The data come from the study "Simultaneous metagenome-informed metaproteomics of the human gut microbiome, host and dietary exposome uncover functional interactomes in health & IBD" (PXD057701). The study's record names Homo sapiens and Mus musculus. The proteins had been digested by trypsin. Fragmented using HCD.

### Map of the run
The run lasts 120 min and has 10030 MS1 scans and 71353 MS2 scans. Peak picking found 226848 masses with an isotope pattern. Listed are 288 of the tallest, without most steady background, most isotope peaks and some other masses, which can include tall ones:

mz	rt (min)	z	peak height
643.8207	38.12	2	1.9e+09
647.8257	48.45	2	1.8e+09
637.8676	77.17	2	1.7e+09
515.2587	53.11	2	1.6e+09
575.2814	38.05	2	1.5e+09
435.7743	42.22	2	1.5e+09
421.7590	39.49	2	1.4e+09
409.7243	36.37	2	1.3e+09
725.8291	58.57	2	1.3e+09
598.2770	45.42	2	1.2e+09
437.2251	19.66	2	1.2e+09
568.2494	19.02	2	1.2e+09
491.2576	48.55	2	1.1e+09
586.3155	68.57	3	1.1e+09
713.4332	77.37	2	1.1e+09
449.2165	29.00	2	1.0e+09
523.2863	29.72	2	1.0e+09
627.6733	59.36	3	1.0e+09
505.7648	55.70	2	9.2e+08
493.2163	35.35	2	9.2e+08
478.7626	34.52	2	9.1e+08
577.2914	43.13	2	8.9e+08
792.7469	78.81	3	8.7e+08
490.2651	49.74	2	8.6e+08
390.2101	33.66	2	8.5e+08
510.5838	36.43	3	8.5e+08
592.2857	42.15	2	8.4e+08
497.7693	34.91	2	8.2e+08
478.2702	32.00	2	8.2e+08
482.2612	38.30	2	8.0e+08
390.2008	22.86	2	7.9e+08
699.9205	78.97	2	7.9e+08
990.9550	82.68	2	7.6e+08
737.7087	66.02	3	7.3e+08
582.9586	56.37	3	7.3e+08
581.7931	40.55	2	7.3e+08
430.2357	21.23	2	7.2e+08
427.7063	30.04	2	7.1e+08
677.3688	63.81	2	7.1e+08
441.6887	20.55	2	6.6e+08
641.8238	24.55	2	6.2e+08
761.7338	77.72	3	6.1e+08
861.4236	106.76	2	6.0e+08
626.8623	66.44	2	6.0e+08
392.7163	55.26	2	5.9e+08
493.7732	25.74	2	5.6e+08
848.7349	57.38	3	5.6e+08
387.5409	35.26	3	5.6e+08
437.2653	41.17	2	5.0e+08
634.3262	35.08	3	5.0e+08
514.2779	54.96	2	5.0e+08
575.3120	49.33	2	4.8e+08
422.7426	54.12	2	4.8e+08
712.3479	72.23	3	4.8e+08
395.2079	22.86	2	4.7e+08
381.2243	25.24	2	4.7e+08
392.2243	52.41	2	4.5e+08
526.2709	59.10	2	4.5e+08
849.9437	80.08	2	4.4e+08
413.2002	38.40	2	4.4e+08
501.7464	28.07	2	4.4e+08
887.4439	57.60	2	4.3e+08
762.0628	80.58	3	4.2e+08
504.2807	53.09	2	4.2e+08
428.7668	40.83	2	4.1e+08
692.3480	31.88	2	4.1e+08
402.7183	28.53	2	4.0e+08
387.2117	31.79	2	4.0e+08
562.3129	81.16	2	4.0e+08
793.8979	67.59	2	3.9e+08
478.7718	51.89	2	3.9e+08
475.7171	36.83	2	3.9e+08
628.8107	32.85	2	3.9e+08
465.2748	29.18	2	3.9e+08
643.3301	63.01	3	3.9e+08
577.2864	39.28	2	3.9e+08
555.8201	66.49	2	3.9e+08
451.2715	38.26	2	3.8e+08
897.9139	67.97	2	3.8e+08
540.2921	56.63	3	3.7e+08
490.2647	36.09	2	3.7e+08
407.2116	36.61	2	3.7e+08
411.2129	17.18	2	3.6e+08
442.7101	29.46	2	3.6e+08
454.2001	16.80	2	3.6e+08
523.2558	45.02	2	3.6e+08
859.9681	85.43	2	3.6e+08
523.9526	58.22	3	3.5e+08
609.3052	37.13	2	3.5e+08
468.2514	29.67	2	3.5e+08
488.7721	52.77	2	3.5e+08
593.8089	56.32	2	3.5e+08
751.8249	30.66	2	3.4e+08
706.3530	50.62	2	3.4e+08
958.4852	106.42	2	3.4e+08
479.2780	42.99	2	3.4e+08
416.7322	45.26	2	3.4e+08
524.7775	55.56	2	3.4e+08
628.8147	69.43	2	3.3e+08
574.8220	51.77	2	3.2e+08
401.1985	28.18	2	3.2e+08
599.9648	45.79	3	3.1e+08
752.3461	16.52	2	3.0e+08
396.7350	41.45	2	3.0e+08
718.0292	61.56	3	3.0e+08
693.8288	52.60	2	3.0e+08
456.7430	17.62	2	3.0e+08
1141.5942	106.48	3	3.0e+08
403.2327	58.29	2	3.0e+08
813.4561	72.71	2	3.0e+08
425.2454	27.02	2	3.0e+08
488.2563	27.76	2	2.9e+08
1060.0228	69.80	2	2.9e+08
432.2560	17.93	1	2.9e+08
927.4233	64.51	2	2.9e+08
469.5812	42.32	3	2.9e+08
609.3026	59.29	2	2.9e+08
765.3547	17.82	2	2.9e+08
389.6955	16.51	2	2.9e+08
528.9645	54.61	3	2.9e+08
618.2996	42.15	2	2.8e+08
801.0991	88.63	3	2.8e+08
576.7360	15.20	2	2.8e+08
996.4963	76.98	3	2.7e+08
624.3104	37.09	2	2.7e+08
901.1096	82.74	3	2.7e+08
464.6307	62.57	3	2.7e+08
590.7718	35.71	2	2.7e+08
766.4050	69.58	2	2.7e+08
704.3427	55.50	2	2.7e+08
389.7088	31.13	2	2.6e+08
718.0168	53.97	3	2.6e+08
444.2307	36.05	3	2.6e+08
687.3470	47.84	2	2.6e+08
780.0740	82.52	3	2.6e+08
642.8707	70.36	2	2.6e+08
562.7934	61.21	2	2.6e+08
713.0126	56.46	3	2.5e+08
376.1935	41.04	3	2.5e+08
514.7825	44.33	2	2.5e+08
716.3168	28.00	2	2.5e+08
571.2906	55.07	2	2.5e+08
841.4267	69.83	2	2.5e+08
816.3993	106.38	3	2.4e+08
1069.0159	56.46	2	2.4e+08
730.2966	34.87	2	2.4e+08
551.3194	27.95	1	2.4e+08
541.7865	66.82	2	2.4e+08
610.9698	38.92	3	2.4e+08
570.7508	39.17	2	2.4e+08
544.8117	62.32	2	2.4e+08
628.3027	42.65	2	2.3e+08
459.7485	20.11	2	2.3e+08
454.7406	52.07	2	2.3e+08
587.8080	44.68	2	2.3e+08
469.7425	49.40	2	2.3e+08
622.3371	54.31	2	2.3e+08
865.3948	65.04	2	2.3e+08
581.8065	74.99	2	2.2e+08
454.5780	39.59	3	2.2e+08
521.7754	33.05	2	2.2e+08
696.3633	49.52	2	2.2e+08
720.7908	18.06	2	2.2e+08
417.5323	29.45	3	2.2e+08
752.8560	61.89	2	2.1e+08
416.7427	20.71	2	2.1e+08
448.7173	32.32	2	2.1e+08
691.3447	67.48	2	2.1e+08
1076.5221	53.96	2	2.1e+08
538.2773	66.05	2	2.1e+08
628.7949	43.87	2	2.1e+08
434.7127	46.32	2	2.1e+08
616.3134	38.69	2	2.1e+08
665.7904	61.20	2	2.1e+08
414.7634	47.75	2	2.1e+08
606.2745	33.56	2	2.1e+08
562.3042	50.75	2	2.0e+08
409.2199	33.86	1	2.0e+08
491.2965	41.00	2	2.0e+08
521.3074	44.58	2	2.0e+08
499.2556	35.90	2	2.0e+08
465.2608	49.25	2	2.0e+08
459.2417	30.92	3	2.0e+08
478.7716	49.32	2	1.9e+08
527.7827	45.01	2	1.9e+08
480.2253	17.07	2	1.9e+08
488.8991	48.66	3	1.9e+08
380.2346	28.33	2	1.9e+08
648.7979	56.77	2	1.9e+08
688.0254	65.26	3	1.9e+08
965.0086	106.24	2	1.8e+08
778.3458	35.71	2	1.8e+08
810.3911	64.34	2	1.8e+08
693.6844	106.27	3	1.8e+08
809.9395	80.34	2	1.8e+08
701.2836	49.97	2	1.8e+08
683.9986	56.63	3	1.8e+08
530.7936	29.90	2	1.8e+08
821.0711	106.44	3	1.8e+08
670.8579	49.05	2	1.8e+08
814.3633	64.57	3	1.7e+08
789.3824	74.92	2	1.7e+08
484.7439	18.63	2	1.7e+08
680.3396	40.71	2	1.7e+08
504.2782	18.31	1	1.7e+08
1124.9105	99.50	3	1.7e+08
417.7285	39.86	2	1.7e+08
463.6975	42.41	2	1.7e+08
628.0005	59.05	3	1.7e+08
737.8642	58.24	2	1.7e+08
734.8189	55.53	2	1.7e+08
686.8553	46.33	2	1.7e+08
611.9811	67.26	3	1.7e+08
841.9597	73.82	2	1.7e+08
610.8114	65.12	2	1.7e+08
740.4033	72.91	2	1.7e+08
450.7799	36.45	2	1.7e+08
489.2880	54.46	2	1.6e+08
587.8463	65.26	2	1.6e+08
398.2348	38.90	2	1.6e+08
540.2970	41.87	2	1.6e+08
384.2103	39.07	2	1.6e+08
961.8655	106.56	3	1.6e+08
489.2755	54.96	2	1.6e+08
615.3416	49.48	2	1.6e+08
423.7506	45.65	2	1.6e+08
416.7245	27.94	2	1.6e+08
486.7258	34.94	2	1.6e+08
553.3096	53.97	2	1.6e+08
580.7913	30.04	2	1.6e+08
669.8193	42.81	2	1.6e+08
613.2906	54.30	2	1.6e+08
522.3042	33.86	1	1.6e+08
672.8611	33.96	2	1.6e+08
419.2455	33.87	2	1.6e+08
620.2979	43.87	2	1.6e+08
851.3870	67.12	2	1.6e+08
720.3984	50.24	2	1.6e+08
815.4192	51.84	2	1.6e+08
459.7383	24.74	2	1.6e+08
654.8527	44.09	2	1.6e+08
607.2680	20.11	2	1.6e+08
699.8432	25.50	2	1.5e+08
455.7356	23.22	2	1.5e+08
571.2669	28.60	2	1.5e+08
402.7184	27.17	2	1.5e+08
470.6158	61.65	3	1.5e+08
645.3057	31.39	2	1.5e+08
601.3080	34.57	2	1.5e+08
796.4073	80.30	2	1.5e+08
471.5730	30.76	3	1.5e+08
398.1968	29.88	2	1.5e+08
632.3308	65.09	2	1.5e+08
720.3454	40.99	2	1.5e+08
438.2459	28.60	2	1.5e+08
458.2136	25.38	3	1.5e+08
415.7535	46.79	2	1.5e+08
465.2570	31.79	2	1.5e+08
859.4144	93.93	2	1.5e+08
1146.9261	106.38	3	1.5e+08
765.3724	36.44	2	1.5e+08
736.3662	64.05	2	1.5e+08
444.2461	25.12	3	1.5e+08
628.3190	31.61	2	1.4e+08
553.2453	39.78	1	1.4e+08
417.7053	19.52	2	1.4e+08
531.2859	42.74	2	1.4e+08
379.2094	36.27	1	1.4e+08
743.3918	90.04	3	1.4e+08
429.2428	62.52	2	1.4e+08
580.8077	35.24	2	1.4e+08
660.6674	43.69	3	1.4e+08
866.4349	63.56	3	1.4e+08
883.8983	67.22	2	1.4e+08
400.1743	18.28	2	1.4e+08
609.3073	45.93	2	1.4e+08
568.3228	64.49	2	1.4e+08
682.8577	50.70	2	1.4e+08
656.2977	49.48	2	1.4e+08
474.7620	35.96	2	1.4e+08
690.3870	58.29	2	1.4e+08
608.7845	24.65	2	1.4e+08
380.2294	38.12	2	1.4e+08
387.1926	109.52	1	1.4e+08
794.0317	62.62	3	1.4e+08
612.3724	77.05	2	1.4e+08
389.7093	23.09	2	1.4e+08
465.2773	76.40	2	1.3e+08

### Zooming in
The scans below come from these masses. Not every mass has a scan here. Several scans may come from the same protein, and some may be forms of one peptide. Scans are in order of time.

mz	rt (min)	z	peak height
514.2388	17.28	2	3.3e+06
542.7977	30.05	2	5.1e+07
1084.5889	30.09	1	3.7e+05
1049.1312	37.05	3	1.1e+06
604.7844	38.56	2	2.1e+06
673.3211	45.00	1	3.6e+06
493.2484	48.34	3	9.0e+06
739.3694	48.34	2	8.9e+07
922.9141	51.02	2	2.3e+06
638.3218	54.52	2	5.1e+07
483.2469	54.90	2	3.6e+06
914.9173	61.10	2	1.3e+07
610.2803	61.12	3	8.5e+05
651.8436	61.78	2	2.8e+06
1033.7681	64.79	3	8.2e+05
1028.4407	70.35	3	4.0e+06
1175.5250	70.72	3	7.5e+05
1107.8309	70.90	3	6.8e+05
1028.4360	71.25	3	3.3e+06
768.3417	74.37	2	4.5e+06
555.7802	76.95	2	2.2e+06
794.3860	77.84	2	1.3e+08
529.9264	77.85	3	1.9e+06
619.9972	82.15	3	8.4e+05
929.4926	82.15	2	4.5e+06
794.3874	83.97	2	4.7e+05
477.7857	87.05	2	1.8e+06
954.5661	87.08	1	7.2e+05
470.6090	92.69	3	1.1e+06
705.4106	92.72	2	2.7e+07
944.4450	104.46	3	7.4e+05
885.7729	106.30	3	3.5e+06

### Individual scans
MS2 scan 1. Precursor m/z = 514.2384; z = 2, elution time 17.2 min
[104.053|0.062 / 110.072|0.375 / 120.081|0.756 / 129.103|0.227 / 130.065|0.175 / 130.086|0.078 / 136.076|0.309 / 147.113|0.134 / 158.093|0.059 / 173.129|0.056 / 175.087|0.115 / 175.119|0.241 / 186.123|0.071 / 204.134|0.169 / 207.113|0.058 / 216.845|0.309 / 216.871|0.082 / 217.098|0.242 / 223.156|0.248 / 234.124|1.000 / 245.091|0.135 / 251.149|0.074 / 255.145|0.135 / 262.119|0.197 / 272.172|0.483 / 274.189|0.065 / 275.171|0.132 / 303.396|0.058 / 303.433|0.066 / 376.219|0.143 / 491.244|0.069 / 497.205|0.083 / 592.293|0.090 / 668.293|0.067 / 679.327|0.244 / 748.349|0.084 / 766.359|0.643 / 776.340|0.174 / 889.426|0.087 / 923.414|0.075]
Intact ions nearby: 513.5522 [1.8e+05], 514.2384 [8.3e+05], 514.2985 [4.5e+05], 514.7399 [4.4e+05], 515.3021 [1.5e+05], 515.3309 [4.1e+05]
Fragment assignments: 147.113 y(1), 679.327 y(5), 766.359 y(6), 262.119 b(2), 129.103 y(1)-H2O, 130.086 y(1)-NH3, 748.349 y(6)-H2O, 245.091 b(2)-NH3, 234.124 a(2), 120.081 immonium F
Putative peptide: NFSFQPC(cam)K (prob. 0.55)

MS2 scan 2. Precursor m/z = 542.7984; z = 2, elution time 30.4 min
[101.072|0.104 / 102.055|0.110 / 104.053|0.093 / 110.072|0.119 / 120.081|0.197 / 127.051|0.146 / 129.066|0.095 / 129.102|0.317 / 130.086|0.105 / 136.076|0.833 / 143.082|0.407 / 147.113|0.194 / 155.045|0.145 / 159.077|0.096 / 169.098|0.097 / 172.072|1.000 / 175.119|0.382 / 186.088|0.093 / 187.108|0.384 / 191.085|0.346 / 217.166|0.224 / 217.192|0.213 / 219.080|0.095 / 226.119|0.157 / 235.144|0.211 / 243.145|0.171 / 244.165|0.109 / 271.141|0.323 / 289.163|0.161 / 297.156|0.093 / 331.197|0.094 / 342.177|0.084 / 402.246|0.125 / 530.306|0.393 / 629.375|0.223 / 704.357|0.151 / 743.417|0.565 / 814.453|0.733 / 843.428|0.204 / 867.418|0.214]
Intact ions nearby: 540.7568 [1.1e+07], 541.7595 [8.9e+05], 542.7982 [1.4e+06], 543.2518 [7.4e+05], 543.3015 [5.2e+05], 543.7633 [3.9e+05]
Fragment assignments: 175.119 y(1), 289.163 y(2), 402.246 y(3), 530.306 y(4), 629.375 y(5), 743.417 y(6), 814.453 y(7), 172.072 b(2), 271.141 b(3), 342.177 b(4), 155.045 b(2)-NH3, 243.145 a(3), 186.088 internal AN, 101.072 immonium Q
Putative peptide: GNVANVQINR (prob. 0.99)

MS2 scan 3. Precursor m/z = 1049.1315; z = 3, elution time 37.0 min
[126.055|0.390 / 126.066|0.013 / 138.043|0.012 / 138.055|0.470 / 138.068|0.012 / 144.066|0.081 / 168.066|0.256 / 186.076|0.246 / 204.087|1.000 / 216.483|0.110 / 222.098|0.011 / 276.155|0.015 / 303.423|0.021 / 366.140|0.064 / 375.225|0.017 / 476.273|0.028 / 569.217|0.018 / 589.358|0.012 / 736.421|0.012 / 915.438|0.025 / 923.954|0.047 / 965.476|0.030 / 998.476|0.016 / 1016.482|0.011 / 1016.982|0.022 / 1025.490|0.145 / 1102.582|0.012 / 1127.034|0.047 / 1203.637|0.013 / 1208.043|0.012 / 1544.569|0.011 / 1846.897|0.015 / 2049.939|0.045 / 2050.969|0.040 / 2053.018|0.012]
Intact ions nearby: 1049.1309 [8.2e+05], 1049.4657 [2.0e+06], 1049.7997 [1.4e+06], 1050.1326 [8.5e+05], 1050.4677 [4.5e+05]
Fragment assignments: 276.155 y(2), 375.225 y(3), 476.273 y(4), 589.358 y(5), 736.421 y(6), 1102.582 y(9), 1203.637 y(10), 138.055 ox HexNAc fragment, 144.066 ox HexNAc fragment, 168.066 ox HexNAc-2H2O, 186.076 ox HexNAc-H2O, 204.087 ox HexNAc, 366.140 ox HexHexNAc, 923.954 Y0^2, 1025.490 Y1^2, 1127.034 Y2^2, 1208.043 Y3^2, 1846.897 Y0, 2049.939 Y1
Putative peptide: NSAEN(HexNAc4Hex3)QTHQTFLTVEK (prob. 0.90)

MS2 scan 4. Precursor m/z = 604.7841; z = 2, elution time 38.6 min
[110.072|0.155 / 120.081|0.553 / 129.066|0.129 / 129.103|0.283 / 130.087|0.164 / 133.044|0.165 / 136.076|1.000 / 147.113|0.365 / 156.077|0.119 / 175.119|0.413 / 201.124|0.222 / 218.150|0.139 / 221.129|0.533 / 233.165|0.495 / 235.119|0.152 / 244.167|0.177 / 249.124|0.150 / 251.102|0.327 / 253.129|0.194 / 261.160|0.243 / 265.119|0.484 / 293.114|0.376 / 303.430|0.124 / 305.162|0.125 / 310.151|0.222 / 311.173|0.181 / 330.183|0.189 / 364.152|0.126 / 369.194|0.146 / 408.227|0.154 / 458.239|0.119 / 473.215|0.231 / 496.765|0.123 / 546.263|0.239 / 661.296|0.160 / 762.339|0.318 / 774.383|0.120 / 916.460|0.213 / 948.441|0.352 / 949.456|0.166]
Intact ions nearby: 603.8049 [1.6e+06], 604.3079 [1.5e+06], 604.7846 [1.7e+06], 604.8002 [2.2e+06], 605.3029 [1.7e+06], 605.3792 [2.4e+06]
Fragment assignments: 156.077 y(1), 253.129 y(2), 310.151 y(3), 473.215 y(4), 774.383 y(7), 916.460 y(9), 293.114 b(2), 364.152 b(3), 235.119 y(2)-H2O, 265.119 a(2), 110.072 immonium H, 136.076 immonium Y
Putative peptide: YEAASTIYGPH (prob. 0.75); or YEAASTLYGPH (prob. 0.20)

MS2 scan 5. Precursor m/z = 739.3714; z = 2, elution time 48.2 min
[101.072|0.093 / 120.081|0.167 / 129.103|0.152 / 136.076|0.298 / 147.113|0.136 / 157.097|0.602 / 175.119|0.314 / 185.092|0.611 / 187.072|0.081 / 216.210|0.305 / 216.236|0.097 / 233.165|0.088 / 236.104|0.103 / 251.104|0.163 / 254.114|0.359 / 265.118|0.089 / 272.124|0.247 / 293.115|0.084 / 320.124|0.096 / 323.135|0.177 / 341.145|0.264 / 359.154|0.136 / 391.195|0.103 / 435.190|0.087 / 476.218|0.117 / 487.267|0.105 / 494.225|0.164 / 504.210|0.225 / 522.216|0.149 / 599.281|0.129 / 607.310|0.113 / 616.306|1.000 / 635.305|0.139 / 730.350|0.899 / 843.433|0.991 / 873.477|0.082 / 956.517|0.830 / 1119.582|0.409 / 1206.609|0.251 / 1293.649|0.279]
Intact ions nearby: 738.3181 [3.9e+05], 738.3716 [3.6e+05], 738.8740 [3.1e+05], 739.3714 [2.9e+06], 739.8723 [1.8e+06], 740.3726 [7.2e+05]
Fragment assignments: 175.119 y(1), 391.195 y(3), 616.306 y(5), 730.350 y(6), 843.433 y(7), 956.517 y(8), 1119.582 y(9), 1206.609 y(10), 1293.649 y(11), 185.092 b(2), 272.124 b(3), 359.154 b(4), 522.216 b(5), 635.305 b(6), 599.281 y(5)-NH3, 254.114 b(3)-H2O, 341.145 b(4)-H2O, 504.210 b(5)-H2O, 157.097 a(2), 494.225 a(5), 607.310 a(6), 251.104 internal SY, 435.190 internal PSSY, 101.072 immonium Q, 136.076 immonium Y
Putative peptide: SPSSYLLNPQSER (prob. 0.99)

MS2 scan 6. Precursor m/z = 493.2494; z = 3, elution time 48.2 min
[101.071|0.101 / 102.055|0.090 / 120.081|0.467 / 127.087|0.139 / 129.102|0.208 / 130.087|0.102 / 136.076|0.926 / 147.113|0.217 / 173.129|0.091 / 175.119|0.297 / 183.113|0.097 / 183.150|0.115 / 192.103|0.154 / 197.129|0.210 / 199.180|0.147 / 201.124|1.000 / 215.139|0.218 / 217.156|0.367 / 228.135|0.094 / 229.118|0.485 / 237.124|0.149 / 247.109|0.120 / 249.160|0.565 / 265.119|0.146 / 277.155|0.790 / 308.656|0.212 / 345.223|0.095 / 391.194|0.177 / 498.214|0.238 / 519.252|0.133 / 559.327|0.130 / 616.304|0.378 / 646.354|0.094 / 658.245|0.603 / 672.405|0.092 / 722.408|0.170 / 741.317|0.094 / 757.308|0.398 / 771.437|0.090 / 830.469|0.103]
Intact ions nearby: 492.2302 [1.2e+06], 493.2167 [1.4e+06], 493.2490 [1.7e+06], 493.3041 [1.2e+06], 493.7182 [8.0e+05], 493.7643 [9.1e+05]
Same neutral mass as scan 5, in a different charge state and at about the same time. The peaks in common include that scan's y(1), y(3) and y(5).
Fragment assignments: 175.119 y(1), 391.194 y(3), 519.252 y(4), 616.304 y(5), 308.656 y(5)^2, 101.071 immonium Q, 102.055 immonium E, 136.076 immonium Y
Putative peptide: SPSSYLLNPQSER (prob. 0.90)

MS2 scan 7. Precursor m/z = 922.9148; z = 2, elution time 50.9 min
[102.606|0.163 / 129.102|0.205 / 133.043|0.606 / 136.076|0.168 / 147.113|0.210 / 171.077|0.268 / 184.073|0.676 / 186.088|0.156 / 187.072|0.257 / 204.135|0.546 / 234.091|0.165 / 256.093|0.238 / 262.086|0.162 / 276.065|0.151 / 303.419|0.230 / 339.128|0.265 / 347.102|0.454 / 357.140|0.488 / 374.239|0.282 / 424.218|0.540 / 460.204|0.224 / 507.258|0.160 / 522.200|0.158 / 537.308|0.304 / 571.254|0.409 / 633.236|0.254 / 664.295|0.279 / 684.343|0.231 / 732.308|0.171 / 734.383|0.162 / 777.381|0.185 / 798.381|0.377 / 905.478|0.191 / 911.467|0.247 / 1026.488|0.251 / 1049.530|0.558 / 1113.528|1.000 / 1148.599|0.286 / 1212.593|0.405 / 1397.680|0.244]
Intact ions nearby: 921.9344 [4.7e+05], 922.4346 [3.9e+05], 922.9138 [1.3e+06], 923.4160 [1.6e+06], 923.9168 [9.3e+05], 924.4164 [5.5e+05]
Fragment assignments: 147.113 y(1), 204.135 y(2), 424.218 y(4), 571.254 y(5), 684.343 y(6), 798.381 y(7), 911.467 y(8), 1026.488 y(9), 1113.528 y(10), 1212.593 y(11), 1397.680 y(13), 187.072 b(2), 347.102 b(3), 633.236 b(6), 732.308 b(7), 129.102 y(1)-H2O, 507.258 y(5)-CH4SO, 734.383 y(7)-CH4SO, 1049.530 y(10)-CH4SO, 1148.599 y(11)-CH4SO, 186.088 internal GQ, 234.091 internal C(cam)T-CO, 262.086 internal C(cam)T, 276.065 internal DC(cam), 133.043 immonium C(cam), 136.076 immonium Y
Putative peptide: ADC(cam)TGQVSDINLM(ox)GYGK (prob. 0.99)

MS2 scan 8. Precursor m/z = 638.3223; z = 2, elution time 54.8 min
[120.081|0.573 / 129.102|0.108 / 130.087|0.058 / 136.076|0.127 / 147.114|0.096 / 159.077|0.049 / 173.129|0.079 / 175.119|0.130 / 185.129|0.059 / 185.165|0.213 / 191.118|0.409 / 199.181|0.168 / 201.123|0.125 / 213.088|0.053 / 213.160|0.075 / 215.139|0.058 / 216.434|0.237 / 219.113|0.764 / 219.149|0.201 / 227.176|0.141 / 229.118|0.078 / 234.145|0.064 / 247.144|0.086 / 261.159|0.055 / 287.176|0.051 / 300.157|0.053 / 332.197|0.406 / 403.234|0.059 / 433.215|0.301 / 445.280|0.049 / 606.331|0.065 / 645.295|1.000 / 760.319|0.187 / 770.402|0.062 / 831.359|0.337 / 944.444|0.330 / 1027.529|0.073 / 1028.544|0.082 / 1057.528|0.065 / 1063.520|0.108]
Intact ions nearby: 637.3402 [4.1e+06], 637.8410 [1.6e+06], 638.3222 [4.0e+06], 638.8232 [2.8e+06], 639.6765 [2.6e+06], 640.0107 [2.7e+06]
Fragment assignments: 175.119 y(1), 433.215 y(4), 645.295 y(6), 760.319 y(7), 831.359 y(8), 944.444 y(9), 1057.528 y(10), 219.113 b(2), 332.197 b(3), 445.280 b(4), 191.118 a(2), 185.129 internal LA, 199.181 internal IL-CO, 213.088 internal DP, 227.176 internal IL, 261.159 internal FI, 300.157 internal LAD, 120.081 immonium F
Putative peptide: AFILADPDGSNR (prob. 0.99)

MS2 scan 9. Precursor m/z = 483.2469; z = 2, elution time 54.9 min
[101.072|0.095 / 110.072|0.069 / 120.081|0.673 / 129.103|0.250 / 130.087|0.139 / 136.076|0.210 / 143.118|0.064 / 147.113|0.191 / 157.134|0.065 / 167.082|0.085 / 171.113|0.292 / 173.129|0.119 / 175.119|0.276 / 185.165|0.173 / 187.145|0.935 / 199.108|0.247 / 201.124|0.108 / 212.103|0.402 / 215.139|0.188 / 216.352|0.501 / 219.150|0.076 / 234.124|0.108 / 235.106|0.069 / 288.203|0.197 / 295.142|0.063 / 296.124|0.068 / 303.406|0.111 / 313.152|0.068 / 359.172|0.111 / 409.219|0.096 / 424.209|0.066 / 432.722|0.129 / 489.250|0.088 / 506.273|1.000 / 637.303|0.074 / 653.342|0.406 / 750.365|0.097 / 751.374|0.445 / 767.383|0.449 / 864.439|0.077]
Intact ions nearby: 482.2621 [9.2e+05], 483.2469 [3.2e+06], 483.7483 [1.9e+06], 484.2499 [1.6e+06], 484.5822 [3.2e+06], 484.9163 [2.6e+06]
Fragment assignments: 175.119 y(1), 409.219 y(3), 506.273 y(4), 653.342 y(5), 767.383 y(6), 864.439 y(7), 432.722 y(7)^2, 199.108 b(2), 313.152 b(3), 489.250 y(4)-NH3, 750.365 y(6)-NH3, 424.209 y(7)-NH3^2, 295.142 b(3)-H2O, 296.124 b(3)-NH3, 171.113 a(2), 212.103 internal PN, 235.106 internal SF, 359.172 internal PNF, 120.081 immonium F
Putative peptide: TPNFPSFR (prob. 0.99)

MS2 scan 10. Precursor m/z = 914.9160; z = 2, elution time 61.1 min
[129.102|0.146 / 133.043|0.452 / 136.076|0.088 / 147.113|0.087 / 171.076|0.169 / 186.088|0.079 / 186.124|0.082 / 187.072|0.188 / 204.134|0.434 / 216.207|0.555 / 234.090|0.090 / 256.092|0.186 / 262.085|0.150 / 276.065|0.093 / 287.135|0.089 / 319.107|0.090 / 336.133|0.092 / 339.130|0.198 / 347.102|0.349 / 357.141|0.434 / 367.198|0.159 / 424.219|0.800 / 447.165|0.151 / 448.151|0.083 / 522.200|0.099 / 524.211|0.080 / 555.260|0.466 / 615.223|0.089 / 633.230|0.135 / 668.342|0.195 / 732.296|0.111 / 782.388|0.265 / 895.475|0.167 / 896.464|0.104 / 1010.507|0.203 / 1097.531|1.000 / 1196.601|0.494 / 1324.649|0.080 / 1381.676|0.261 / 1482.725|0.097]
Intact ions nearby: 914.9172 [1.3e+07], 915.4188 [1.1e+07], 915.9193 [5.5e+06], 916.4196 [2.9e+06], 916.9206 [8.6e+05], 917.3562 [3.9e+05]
Relative to scan 7, this peptide measures about 16.00 Da lighter. The peaks in common include scan 7's b(2), b(3), b(6), b(7), y(1), y(2) and y(4). Shifted by that mass: that scan's y(5) to 555.260, y(6) to 668.342, y(7) to 782.388, y(8) to 895.475, y(9) to 1010.507.
Fragment assignments: 147.113 y(1), 204.134 y(2), 367.198 y(3), 424.219 y(4), 555.260 y(5), 668.342 y(6), 782.388 y(7), 895.475 y(8), 1010.507 y(9), 1097.531 y(10), 1196.601 y(11), 1324.649 y(12), 1381.676 y(13), 1482.725 y(14), 187.072 b(2), 347.102 b(3), 448.151 b(4), 633.230 b(6), 732.296 b(7), 129.102 y(1)-H2O, 186.124 y(2)-H2O, 615.223 b(6)-H2O, 319.107 a(3), 186.088 internal GQ, 234.090 internal C(cam)T-CO, 262.085 internal C(cam)T, 276.065 internal DC(cam), 287.135 internal TGQ, 447.165 internal C(cam)TGQ, 133.043 immonium C(cam), 136.076 immonium Y
Putative peptide: ADC(cam)TGQVSDINLMGYGK (prob. 0.99)

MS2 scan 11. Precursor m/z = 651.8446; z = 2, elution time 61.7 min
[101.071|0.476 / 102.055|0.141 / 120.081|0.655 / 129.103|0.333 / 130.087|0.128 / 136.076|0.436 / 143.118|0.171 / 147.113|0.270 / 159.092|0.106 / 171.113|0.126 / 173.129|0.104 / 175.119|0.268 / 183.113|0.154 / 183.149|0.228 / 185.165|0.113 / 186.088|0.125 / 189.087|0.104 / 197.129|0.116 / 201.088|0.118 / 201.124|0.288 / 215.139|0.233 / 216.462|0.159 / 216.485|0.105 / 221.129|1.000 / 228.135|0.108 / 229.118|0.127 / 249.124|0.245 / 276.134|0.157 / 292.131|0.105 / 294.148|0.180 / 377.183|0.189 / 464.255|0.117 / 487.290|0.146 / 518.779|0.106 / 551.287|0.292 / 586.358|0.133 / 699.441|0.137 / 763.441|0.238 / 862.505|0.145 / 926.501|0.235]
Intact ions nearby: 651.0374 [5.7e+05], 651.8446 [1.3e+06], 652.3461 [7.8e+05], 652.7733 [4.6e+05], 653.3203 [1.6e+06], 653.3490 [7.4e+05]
Fragment assignments: 147.113 y(1), 294.148 y(2), 464.255 y(4), 551.287 y(5), 763.441 y(7), 926.501 y(8), 249.124 b(2), 377.183 b(3), 129.103 y(1)-H2O, 130.087 y(1)-NH3, 487.290 y(5)-CH4SO, 586.358 y(6)-CH4SO, 699.441 y(7)-CH4SO, 862.505 y(8)-CH4SO, 518.779 y(9)-H2O^2, 221.129 a(2), 143.118 internal GI-CO, 171.113 internal GI, 276.134 internal FQ, 292.131 internal QY, 101.071 immonium Q, 120.081 immonium F, 136.076 immonium Y
Putative peptide: TFQYIVSGIM(ox)K (prob. 0.99)

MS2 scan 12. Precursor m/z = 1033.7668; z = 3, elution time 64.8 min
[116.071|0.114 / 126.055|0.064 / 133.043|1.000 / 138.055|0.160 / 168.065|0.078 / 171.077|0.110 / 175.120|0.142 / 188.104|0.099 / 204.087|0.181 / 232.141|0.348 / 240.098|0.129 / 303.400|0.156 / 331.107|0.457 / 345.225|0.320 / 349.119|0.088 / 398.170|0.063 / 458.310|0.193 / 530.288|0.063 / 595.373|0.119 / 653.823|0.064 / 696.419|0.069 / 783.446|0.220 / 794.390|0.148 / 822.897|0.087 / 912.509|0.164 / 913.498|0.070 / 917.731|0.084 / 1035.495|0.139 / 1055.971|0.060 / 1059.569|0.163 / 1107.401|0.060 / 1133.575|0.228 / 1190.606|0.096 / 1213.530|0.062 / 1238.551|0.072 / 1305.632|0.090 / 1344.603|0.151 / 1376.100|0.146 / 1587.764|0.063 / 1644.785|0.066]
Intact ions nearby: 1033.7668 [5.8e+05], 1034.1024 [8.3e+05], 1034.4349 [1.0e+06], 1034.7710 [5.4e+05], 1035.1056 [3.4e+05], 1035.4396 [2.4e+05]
Fragment assignments: 175.120 y(1), 232.141 y(2), 345.225 y(3), 458.310 y(4), 595.373 y(5), 696.419 y(6), 783.446 y(7), 1059.569 y(9), 530.288 y(9)^2, 1190.606 y(10), 1305.632 y(11), 1587.764 y(14), 794.390 y(14)^2, 1644.785 y(15), 822.897 y(15)^2, 1376.100 y(26)^2, 917.731 y(26)^3, 349.119 b(3), 171.077 b(2)-H2O, 331.107 b(3)-H2O, 398.170 internal PGQD, 133.043 immonium C(cam)
Putative peptide: STC(cam)PN(deam)GGPSM(ox)C(cam)MASGPGQDMFESTHIIGR (prob. 0.90)

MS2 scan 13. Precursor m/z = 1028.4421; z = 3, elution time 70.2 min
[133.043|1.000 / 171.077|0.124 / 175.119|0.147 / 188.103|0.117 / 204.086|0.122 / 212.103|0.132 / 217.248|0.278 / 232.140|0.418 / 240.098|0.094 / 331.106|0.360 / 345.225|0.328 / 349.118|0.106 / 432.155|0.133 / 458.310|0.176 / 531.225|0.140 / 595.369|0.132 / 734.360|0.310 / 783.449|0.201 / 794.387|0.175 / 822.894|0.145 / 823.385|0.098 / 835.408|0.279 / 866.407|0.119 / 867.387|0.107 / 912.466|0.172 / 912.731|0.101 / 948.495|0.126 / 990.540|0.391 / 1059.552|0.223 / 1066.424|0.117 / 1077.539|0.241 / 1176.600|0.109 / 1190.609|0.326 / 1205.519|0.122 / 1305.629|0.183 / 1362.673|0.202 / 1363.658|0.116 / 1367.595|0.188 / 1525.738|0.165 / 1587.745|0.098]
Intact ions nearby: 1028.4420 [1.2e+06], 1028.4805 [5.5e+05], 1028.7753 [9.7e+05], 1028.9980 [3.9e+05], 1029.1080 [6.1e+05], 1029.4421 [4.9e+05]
Fragment assignments: 175.119 y(1), 232.140 y(2), 345.225 y(3), 458.310 y(4), 595.369 y(5), 783.449 y(7), 1059.552 y(9), 1190.609 y(10), 1305.629 y(11), 1587.745 y(14), 794.387 y(14)^2, 822.894 y(15)^2, 866.407 y(16)^2, 1367.595 y(26)^2, 349.118 b(3), 171.077 b(2)-H2O, 331.106 b(3)-H2O, 212.103 internal PN, 432.155 internal GQDM, 133.043 immonium C(cam)
Putative peptide: STC(cam)PNGGPSMC(cam)MASGPGQDMFESTHIIGR isolated at M+1 (prob. 0.90)

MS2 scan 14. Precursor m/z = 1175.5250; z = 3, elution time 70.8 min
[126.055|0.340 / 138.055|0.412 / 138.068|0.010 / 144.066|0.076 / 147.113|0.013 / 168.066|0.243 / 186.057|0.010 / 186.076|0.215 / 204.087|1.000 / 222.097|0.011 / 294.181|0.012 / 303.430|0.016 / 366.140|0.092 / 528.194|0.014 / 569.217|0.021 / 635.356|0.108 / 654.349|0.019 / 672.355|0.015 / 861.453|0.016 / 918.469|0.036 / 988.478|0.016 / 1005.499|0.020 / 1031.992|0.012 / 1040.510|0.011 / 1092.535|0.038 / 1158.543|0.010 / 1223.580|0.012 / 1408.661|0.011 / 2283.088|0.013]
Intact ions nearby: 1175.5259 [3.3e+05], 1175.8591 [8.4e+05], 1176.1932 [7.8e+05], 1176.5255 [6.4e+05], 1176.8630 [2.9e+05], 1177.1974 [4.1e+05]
Fragment assignments: 147.113 y(1), 294.181 y(2), 635.356 y(5), 861.453 y(7), 918.469 y(8), 1005.499 y(9), 1092.535 y(10), 1223.580 y(11), 1408.661 y(13), 672.355 b(7), 988.478 b(10), 654.349 b(7)-H2O, 138.055 ox HexNAc fragment, 144.066 ox HexNAc fragment, 168.066 ox HexNAc-2H2O, 186.076 ox HexNAc-H2O, 204.087 ox HexNAc, 366.140 ox HexHexNAc, 528.194 ox Hex2HexNAc, 1040.510 Y0^2, 2283.088 Y1
Putative peptide: AIATDTVANMSSGPEPPFFK carrying about 1445 Da of N-glycan of unsettled composition (prob. 0.90)

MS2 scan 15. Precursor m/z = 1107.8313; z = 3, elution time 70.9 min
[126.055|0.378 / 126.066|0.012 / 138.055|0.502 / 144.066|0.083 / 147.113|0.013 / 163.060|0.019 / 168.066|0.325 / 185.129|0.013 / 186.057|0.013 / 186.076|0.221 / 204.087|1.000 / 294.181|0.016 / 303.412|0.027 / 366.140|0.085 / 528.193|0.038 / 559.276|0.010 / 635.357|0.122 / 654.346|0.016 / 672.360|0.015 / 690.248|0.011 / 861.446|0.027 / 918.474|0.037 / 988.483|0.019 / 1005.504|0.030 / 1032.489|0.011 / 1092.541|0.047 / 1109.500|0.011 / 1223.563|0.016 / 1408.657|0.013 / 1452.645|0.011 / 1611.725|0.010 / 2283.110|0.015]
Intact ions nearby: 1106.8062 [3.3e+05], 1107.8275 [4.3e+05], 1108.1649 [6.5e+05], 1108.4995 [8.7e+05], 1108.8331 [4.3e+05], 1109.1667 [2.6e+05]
Fragment assignments: no ion series assigned
Putative peptide: unknown

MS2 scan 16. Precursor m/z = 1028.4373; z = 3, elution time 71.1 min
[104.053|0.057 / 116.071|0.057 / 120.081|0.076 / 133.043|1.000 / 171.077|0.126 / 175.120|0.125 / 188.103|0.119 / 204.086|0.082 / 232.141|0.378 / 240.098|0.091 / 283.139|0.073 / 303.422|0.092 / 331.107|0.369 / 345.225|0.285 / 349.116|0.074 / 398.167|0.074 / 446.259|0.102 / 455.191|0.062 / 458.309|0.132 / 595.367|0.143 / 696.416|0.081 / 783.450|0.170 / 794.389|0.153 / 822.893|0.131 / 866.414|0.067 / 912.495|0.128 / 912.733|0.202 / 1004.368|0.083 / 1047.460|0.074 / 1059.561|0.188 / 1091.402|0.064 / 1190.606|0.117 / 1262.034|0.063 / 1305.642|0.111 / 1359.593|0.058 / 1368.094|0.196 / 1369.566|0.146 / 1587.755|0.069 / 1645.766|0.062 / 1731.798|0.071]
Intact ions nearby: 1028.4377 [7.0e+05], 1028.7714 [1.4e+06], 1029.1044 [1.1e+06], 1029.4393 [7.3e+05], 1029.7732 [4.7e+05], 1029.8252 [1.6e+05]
Compared with scan 12, the neutral mass is about 15.99 Da lighter. Shared peaks include scan 12's y(6), y(7), y(9), y(10), y(11), y(14), y(14)^2 and y(15)^2. Moved by the same mass, divided by the ion's charge: scan 12's y(26)^2 to 1368.094.
Fragment assignments: 175.120 y(1), 232.141 y(2), 345.225 y(3), 458.309 y(4), 595.367 y(5), 696.416 y(6), 783.450 y(7), 912.495 y(8), 1059.561 y(9), 1190.606 y(10), 1305.642 y(11), 1587.755 y(14), 794.389 y(14)^2, 822.893 y(15)^2, 1731.798 y(16), 866.414 y(16)^2, 1047.460 y(19)^2, 1262.034 y(24)^2, 1368.094 y(26)^2, 349.116 b(3), 1359.593 y(26)-NH3^2, 171.077 b(2)-H2O, 331.107 b(3)-H2O, 283.139 internal PGQ, 398.167 internal PGQD, 455.191 internal ESTH, 104.053 immonium M, 120.081 immonium F, 133.043 immonium C(cam)
Putative peptide: STC(cam)PN(deam)GGPSMC(cam)MASGPGQDMFESTHIIGR (prob. 0.85)

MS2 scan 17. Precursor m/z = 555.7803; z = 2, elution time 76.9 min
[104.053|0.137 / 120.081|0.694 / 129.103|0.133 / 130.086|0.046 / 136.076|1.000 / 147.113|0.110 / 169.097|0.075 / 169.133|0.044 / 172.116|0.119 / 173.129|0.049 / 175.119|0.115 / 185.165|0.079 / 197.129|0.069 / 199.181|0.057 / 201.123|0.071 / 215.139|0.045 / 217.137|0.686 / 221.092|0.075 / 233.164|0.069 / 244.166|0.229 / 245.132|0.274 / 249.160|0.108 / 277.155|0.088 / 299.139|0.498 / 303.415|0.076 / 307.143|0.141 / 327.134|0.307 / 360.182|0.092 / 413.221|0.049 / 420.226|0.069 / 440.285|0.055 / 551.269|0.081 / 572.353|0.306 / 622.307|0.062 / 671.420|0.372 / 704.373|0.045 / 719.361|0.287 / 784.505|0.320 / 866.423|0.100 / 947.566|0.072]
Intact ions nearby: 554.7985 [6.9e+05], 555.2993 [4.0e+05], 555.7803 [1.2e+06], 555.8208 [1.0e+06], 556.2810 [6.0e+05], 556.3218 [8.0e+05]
Fragment assignments: 147.113 y(1), 307.143 y(2), 420.226 y(3), 551.269 y(4), 622.307 y(5), 719.361 y(6), 360.182 y(6)^2, 866.423 y(7), 245.132 b(2), 129.103 y(1)-H2O, 130.086 y(1)-NH3, 217.137 a(2), 413.221 internal PAML, 104.053 immonium M, 120.081 immonium F
Putative peptide: MLFPAMLC(cam)K (prob. 0.99)

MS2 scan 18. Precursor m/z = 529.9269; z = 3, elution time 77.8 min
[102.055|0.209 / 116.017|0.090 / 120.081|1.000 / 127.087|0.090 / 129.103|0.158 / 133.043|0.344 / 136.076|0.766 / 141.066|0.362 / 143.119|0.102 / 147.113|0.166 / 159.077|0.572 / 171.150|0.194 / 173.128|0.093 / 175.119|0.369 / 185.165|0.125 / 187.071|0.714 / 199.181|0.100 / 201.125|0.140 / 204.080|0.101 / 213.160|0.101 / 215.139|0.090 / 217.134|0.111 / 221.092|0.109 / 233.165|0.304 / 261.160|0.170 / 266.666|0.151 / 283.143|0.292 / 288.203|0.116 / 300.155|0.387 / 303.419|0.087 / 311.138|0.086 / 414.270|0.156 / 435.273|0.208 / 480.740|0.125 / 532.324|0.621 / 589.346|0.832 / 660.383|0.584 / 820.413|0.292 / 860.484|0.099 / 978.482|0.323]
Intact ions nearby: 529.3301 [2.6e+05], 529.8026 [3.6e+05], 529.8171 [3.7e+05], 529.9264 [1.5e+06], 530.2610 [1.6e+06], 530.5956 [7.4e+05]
Fragment assignments: 175.119 y(1), 288.203 y(2), 435.273 y(3), 532.324 y(4), 266.666 y(4)^2, 589.346 y(5), 660.383 y(6), 820.413 y(7), 978.482 y(9), 187.071 b(2), 300.155 b(3), 480.740 y(9)-H2O^2, 159.077 a(2), 221.092 internal YG, 233.165 internal LF-CO, 261.160 internal LF, 283.143 internal FY-CO, 311.138 internal FY, 102.055 immonium E, 120.081 immonium F, 133.043 immonium C(cam), 136.076 immonium Y
Putative peptide: GELFYGTC(cam)AGPFLR (prob. 0.99)

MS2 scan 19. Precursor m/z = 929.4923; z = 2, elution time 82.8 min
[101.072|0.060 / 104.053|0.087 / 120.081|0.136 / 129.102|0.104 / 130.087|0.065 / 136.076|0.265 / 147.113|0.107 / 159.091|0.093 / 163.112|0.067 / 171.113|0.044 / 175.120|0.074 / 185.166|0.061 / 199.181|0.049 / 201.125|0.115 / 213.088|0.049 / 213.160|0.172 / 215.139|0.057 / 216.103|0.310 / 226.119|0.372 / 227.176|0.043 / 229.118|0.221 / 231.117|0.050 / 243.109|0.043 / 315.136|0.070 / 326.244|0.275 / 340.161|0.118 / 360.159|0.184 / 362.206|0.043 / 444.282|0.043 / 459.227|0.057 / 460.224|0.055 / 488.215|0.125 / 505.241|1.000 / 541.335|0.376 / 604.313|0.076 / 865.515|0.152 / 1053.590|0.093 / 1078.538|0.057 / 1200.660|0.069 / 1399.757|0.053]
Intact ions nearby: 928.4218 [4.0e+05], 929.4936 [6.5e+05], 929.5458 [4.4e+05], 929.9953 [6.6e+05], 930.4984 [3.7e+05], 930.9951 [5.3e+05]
Fragment assignments: 147.113 y(1), 444.282 y(4), 541.335 y(5), 865.515 y(8), 1053.590 y(10), 1200.660 y(11), 1399.757 y(13), 229.118 b(2), 360.159 b(3), 459.227 b(4), 129.102 y(1)-H2O, 130.087 y(1)-NH3, 201.125 a(2), 101.072 immonium Q, 104.053 immonium M, 120.081 immonium F
Putative peptide: DLMVAQFSTPNLPPSLK (prob. 0.99)

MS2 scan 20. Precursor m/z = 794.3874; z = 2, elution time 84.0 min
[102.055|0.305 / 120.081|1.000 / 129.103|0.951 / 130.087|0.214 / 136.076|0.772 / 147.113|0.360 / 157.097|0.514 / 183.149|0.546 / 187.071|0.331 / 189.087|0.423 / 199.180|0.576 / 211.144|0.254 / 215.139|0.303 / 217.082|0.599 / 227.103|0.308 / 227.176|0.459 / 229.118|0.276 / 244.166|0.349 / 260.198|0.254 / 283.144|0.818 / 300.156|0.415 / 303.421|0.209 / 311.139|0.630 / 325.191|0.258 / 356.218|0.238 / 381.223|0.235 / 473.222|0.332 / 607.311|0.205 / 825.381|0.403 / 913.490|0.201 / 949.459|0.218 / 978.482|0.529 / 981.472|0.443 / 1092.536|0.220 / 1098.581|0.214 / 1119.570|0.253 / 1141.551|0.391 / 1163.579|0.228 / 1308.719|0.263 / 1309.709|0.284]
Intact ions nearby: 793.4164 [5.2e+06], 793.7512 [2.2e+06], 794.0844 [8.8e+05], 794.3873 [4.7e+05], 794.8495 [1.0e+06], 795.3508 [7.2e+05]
Same neutral mass as scan 18, at another charge, but 6 min later. The peaks in common include that scan's b(2), b(3) and y(9).
Fragment assignments: 978.482 y(9), 1141.551 y(10), 187.071 b(2), 300.156 b(3), 102.055 immonium E, 120.081 immonium F, 136.076 immonium Y
Putative peptide: GELFYGTC(cam)AGPFLR (prob. 0.90)

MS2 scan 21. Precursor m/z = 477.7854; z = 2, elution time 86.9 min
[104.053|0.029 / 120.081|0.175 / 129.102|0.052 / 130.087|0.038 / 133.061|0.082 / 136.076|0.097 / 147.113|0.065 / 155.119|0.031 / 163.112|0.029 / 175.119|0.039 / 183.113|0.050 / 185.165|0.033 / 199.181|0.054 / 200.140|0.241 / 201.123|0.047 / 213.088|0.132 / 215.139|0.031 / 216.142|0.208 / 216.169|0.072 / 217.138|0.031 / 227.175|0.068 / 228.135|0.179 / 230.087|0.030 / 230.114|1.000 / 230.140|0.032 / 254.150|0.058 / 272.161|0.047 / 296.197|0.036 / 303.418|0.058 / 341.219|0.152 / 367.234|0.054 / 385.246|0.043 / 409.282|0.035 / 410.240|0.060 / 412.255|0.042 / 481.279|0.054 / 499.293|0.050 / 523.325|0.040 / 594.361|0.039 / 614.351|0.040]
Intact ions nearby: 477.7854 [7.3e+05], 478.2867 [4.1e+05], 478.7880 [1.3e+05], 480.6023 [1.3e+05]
Fragment assignments: 133.061 y(1), 230.114 y(2), 614.351 y(6), 228.135 b(2), 341.219 b(3), 412.255 b(4), 213.088 y(2)-NH3, 481.279 b(5)-H2O, 594.361 b(6)-H2O, 200.140 a(2), 183.113 internal SL-H2O, 199.181 internal LI-CO, 201.123 internal SL, 227.175 internal LI, 254.150 internal IAS-H2O, 272.161 internal IAS, 385.246 internal LIAS
Putative peptide: NLIASLIPN (prob. 0.99)

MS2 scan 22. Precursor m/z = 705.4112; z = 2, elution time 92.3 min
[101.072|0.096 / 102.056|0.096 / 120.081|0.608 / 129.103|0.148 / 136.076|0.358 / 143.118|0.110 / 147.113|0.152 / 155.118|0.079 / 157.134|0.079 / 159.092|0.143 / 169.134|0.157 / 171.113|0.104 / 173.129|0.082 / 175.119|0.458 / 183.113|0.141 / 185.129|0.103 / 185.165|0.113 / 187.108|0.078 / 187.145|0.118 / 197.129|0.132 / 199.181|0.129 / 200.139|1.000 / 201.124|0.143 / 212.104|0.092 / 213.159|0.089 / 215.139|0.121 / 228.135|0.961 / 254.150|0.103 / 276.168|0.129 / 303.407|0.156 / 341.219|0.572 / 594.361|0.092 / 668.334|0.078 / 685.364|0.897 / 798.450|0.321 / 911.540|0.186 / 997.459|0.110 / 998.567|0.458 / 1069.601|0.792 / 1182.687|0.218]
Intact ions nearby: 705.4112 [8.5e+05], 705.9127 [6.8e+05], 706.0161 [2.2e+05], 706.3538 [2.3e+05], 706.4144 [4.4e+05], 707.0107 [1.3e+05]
Relative to scan 21, this peptide measures about 455.25 Da heavier. Shared peaks include scan 21's b(2) and b(3). Moved by the same mass: that scan's y(2) to 685.364 (y(6) here), y(6) to 1069.601 (y(10) here).
Fragment assignments: 175.119 y(1), 685.364 y(6), 798.450 y(7), 911.540 y(8), 998.567 y(9), 1069.601 y(10), 1182.687 y(11), 228.135 b(2), 341.219 b(3), 668.334 y(6)-NH3, 594.361 b(6)-H2O, 200.139 a(2), 157.134 internal IA-CO, 173.129 internal SL-CO, 183.113 internal SL-H2O, 185.129 internal IA, 201.124 internal SL, 212.104 internal PN
Putative peptide: NLIASLIPNIADR (prob. 0.99)

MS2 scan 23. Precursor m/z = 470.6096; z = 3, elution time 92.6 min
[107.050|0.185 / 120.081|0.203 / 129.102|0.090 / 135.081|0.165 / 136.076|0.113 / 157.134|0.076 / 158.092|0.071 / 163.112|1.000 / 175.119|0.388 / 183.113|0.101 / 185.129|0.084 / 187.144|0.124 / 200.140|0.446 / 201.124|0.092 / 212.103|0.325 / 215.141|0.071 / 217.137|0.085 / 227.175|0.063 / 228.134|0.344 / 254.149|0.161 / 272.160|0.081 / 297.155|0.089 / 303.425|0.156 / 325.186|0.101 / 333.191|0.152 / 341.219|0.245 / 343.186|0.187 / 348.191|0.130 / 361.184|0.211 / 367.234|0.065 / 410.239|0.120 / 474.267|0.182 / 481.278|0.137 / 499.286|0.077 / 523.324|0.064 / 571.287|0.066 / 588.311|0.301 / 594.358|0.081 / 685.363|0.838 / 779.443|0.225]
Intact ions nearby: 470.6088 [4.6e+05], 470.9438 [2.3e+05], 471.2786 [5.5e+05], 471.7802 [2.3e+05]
The same neutral mass as scan 22, at another charge and at about the same time. Shared peaks include scan 22's b(2), b(3), y(1) and y(6).
Fragment assignments: 175.119 y(1), 361.184 y(3), 474.267 y(4), 588.311 y(5), 685.363 y(6), 343.186 y(6)^2, 228.134 b(2), 341.219 b(3), 499.286 b(5), 158.092 y(1)-NH3, 571.287 y(5)-NH3, 481.278 b(5)-H2O, 594.358 b(6)-H2O, 200.140 a(2), 157.134 internal IA-CO, 183.113 internal SL-H2O, 185.129 internal IA, 201.124 internal SL, 212.103 internal PN, 227.175 internal LI, 254.149 internal IAS-H2O, 272.160 internal IAS, 325.186 internal IPN
Putative peptide: NLIASLIPNIADR (prob. 0.99)

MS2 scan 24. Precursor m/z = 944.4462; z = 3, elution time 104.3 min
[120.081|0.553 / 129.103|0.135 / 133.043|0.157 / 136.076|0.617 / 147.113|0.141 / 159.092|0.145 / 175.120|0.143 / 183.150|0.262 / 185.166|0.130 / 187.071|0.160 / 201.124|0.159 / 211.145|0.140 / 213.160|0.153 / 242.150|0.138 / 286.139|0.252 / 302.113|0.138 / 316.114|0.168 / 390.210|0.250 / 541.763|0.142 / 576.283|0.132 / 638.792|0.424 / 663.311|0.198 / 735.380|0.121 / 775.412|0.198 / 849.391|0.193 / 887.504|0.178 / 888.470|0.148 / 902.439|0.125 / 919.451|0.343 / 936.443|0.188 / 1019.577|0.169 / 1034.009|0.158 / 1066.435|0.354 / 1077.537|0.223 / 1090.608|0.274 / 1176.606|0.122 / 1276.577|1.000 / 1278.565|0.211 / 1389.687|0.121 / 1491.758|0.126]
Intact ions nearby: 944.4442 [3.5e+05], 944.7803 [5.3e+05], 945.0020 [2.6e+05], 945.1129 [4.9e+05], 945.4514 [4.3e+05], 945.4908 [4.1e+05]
Fragment assignments: 175.120 y(1), 390.210 y(3), 576.283 y(5), 663.311 y(6), 849.391 y(7), 1066.435 y(9), 1276.577 y(11), 638.792 y(11)^2, 242.150 b(2), 919.451 b(9), 902.439 b(9)-NH3, 183.150 internal LP-CO, 187.071 internal GE, 201.124 internal SL, 211.145 internal LP, 120.081 immonium F, 133.043 immonium C(cam), 136.076 immonium Y, 159.092 immonium W
Putative peptide: QLGESFSGIYC(cam)SLLPLGC(cam)WSADSQR (prob. 0.90)

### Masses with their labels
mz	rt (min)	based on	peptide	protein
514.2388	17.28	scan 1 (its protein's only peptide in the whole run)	NFSFQPC(cam)K (uncertain)	Cyp3a11 (or a close relative), if the peptide is right (rests on one peptide)
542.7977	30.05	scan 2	GNVANVQINR	Asah2
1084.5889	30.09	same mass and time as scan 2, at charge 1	GNVANVQINR	Asah2
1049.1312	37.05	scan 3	NSAEN(HexNAc4Hex3)QTHQTFLTVEK	Asah2
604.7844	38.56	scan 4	YEAASTIYGPH (I or L uncertain)	Asah2
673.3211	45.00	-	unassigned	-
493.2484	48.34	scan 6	SPSSYLLNPQSER	Asah2
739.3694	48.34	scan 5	SPSSYLLNPQSER	Asah2
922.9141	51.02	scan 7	ADC(cam)TGQVSDINLM(ox)GYGK	Asah2
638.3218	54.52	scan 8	AFILADPDGSNR	Asah2
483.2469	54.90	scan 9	TPNFPSFR	Asah2
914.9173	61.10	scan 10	ADC(cam)TGQVSDINLMGYGK	Asah2
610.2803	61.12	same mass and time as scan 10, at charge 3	ADC(cam)TGQVSDINLMGYGK	Asah2
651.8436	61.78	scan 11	TFQYIVSGIM(ox)K	Asah2
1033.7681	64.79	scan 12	STC(cam)PN(deam)GGPSM(ox)C(cam)MASGPGQDMFESTHIIGR	Asah2
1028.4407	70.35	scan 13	STC(cam)PNGGPSMC(cam)MASGPGQDMFESTHIIGR isolated at M+1	Asah2
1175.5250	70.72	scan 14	AIATDTVANMSSGPEPPFFK, glycosylated (about 1445 Da of glycan, composition uncertain)	Asah2
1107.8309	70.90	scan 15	unassigned	-
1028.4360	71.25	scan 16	STC(cam)PN(deam)GGPSMC(cam)MASGPGQDMFESTHIIGR	Asah2
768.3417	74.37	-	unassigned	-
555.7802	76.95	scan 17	MLFPAMLC(cam)K	Apeh
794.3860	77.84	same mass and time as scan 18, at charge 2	GELFYGTC(cam)AGPFLR	Defa21 (or a close relative)
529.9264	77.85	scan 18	GELFYGTC(cam)AGPFLR	Defa21 (or a close relative)
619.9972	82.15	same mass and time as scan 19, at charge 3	DLMVAQFSTPNLPPSLK	Apeh
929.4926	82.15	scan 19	DLMVAQFSTPNLPPSLK	Apeh
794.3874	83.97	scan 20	GELFYGTC(cam)AGPFLR	Defa21 (or a close relative)
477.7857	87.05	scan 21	NLIASLIPN	Asah2
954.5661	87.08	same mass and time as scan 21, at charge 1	NLIASLIPN	Asah2
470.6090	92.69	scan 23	NLIASLIPNIADR	Asah2
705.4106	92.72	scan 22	NLIASLIPNIADR	Asah2
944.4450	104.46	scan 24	QLGESFSGIYC(cam)SLLPLGC(cam)WSADSQR	Apeh
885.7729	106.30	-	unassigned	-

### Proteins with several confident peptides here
- Scans 2, 3, 4, 5, 6, 7, 8, 9, 10, 11, 12, 13, 14, 16, 21, 22 and 23: 12 peptides of Neutral ceramidase (Asah2, Q9JHE3, Mus musculus). These scans cover residues 66-73, 85-101, 117-128, 195-205, 224-246, 350-378, 567-577, 592-624 and 659-674 of its 756 residues.
- Scans 17, 19 and 24: 3 peptides of Acylamino-acid-releasing enzyme (Apeh, Q8R146, Mus musculus). These scans cover residues 351-375, 418-434 and 519-527 of its 732 residues.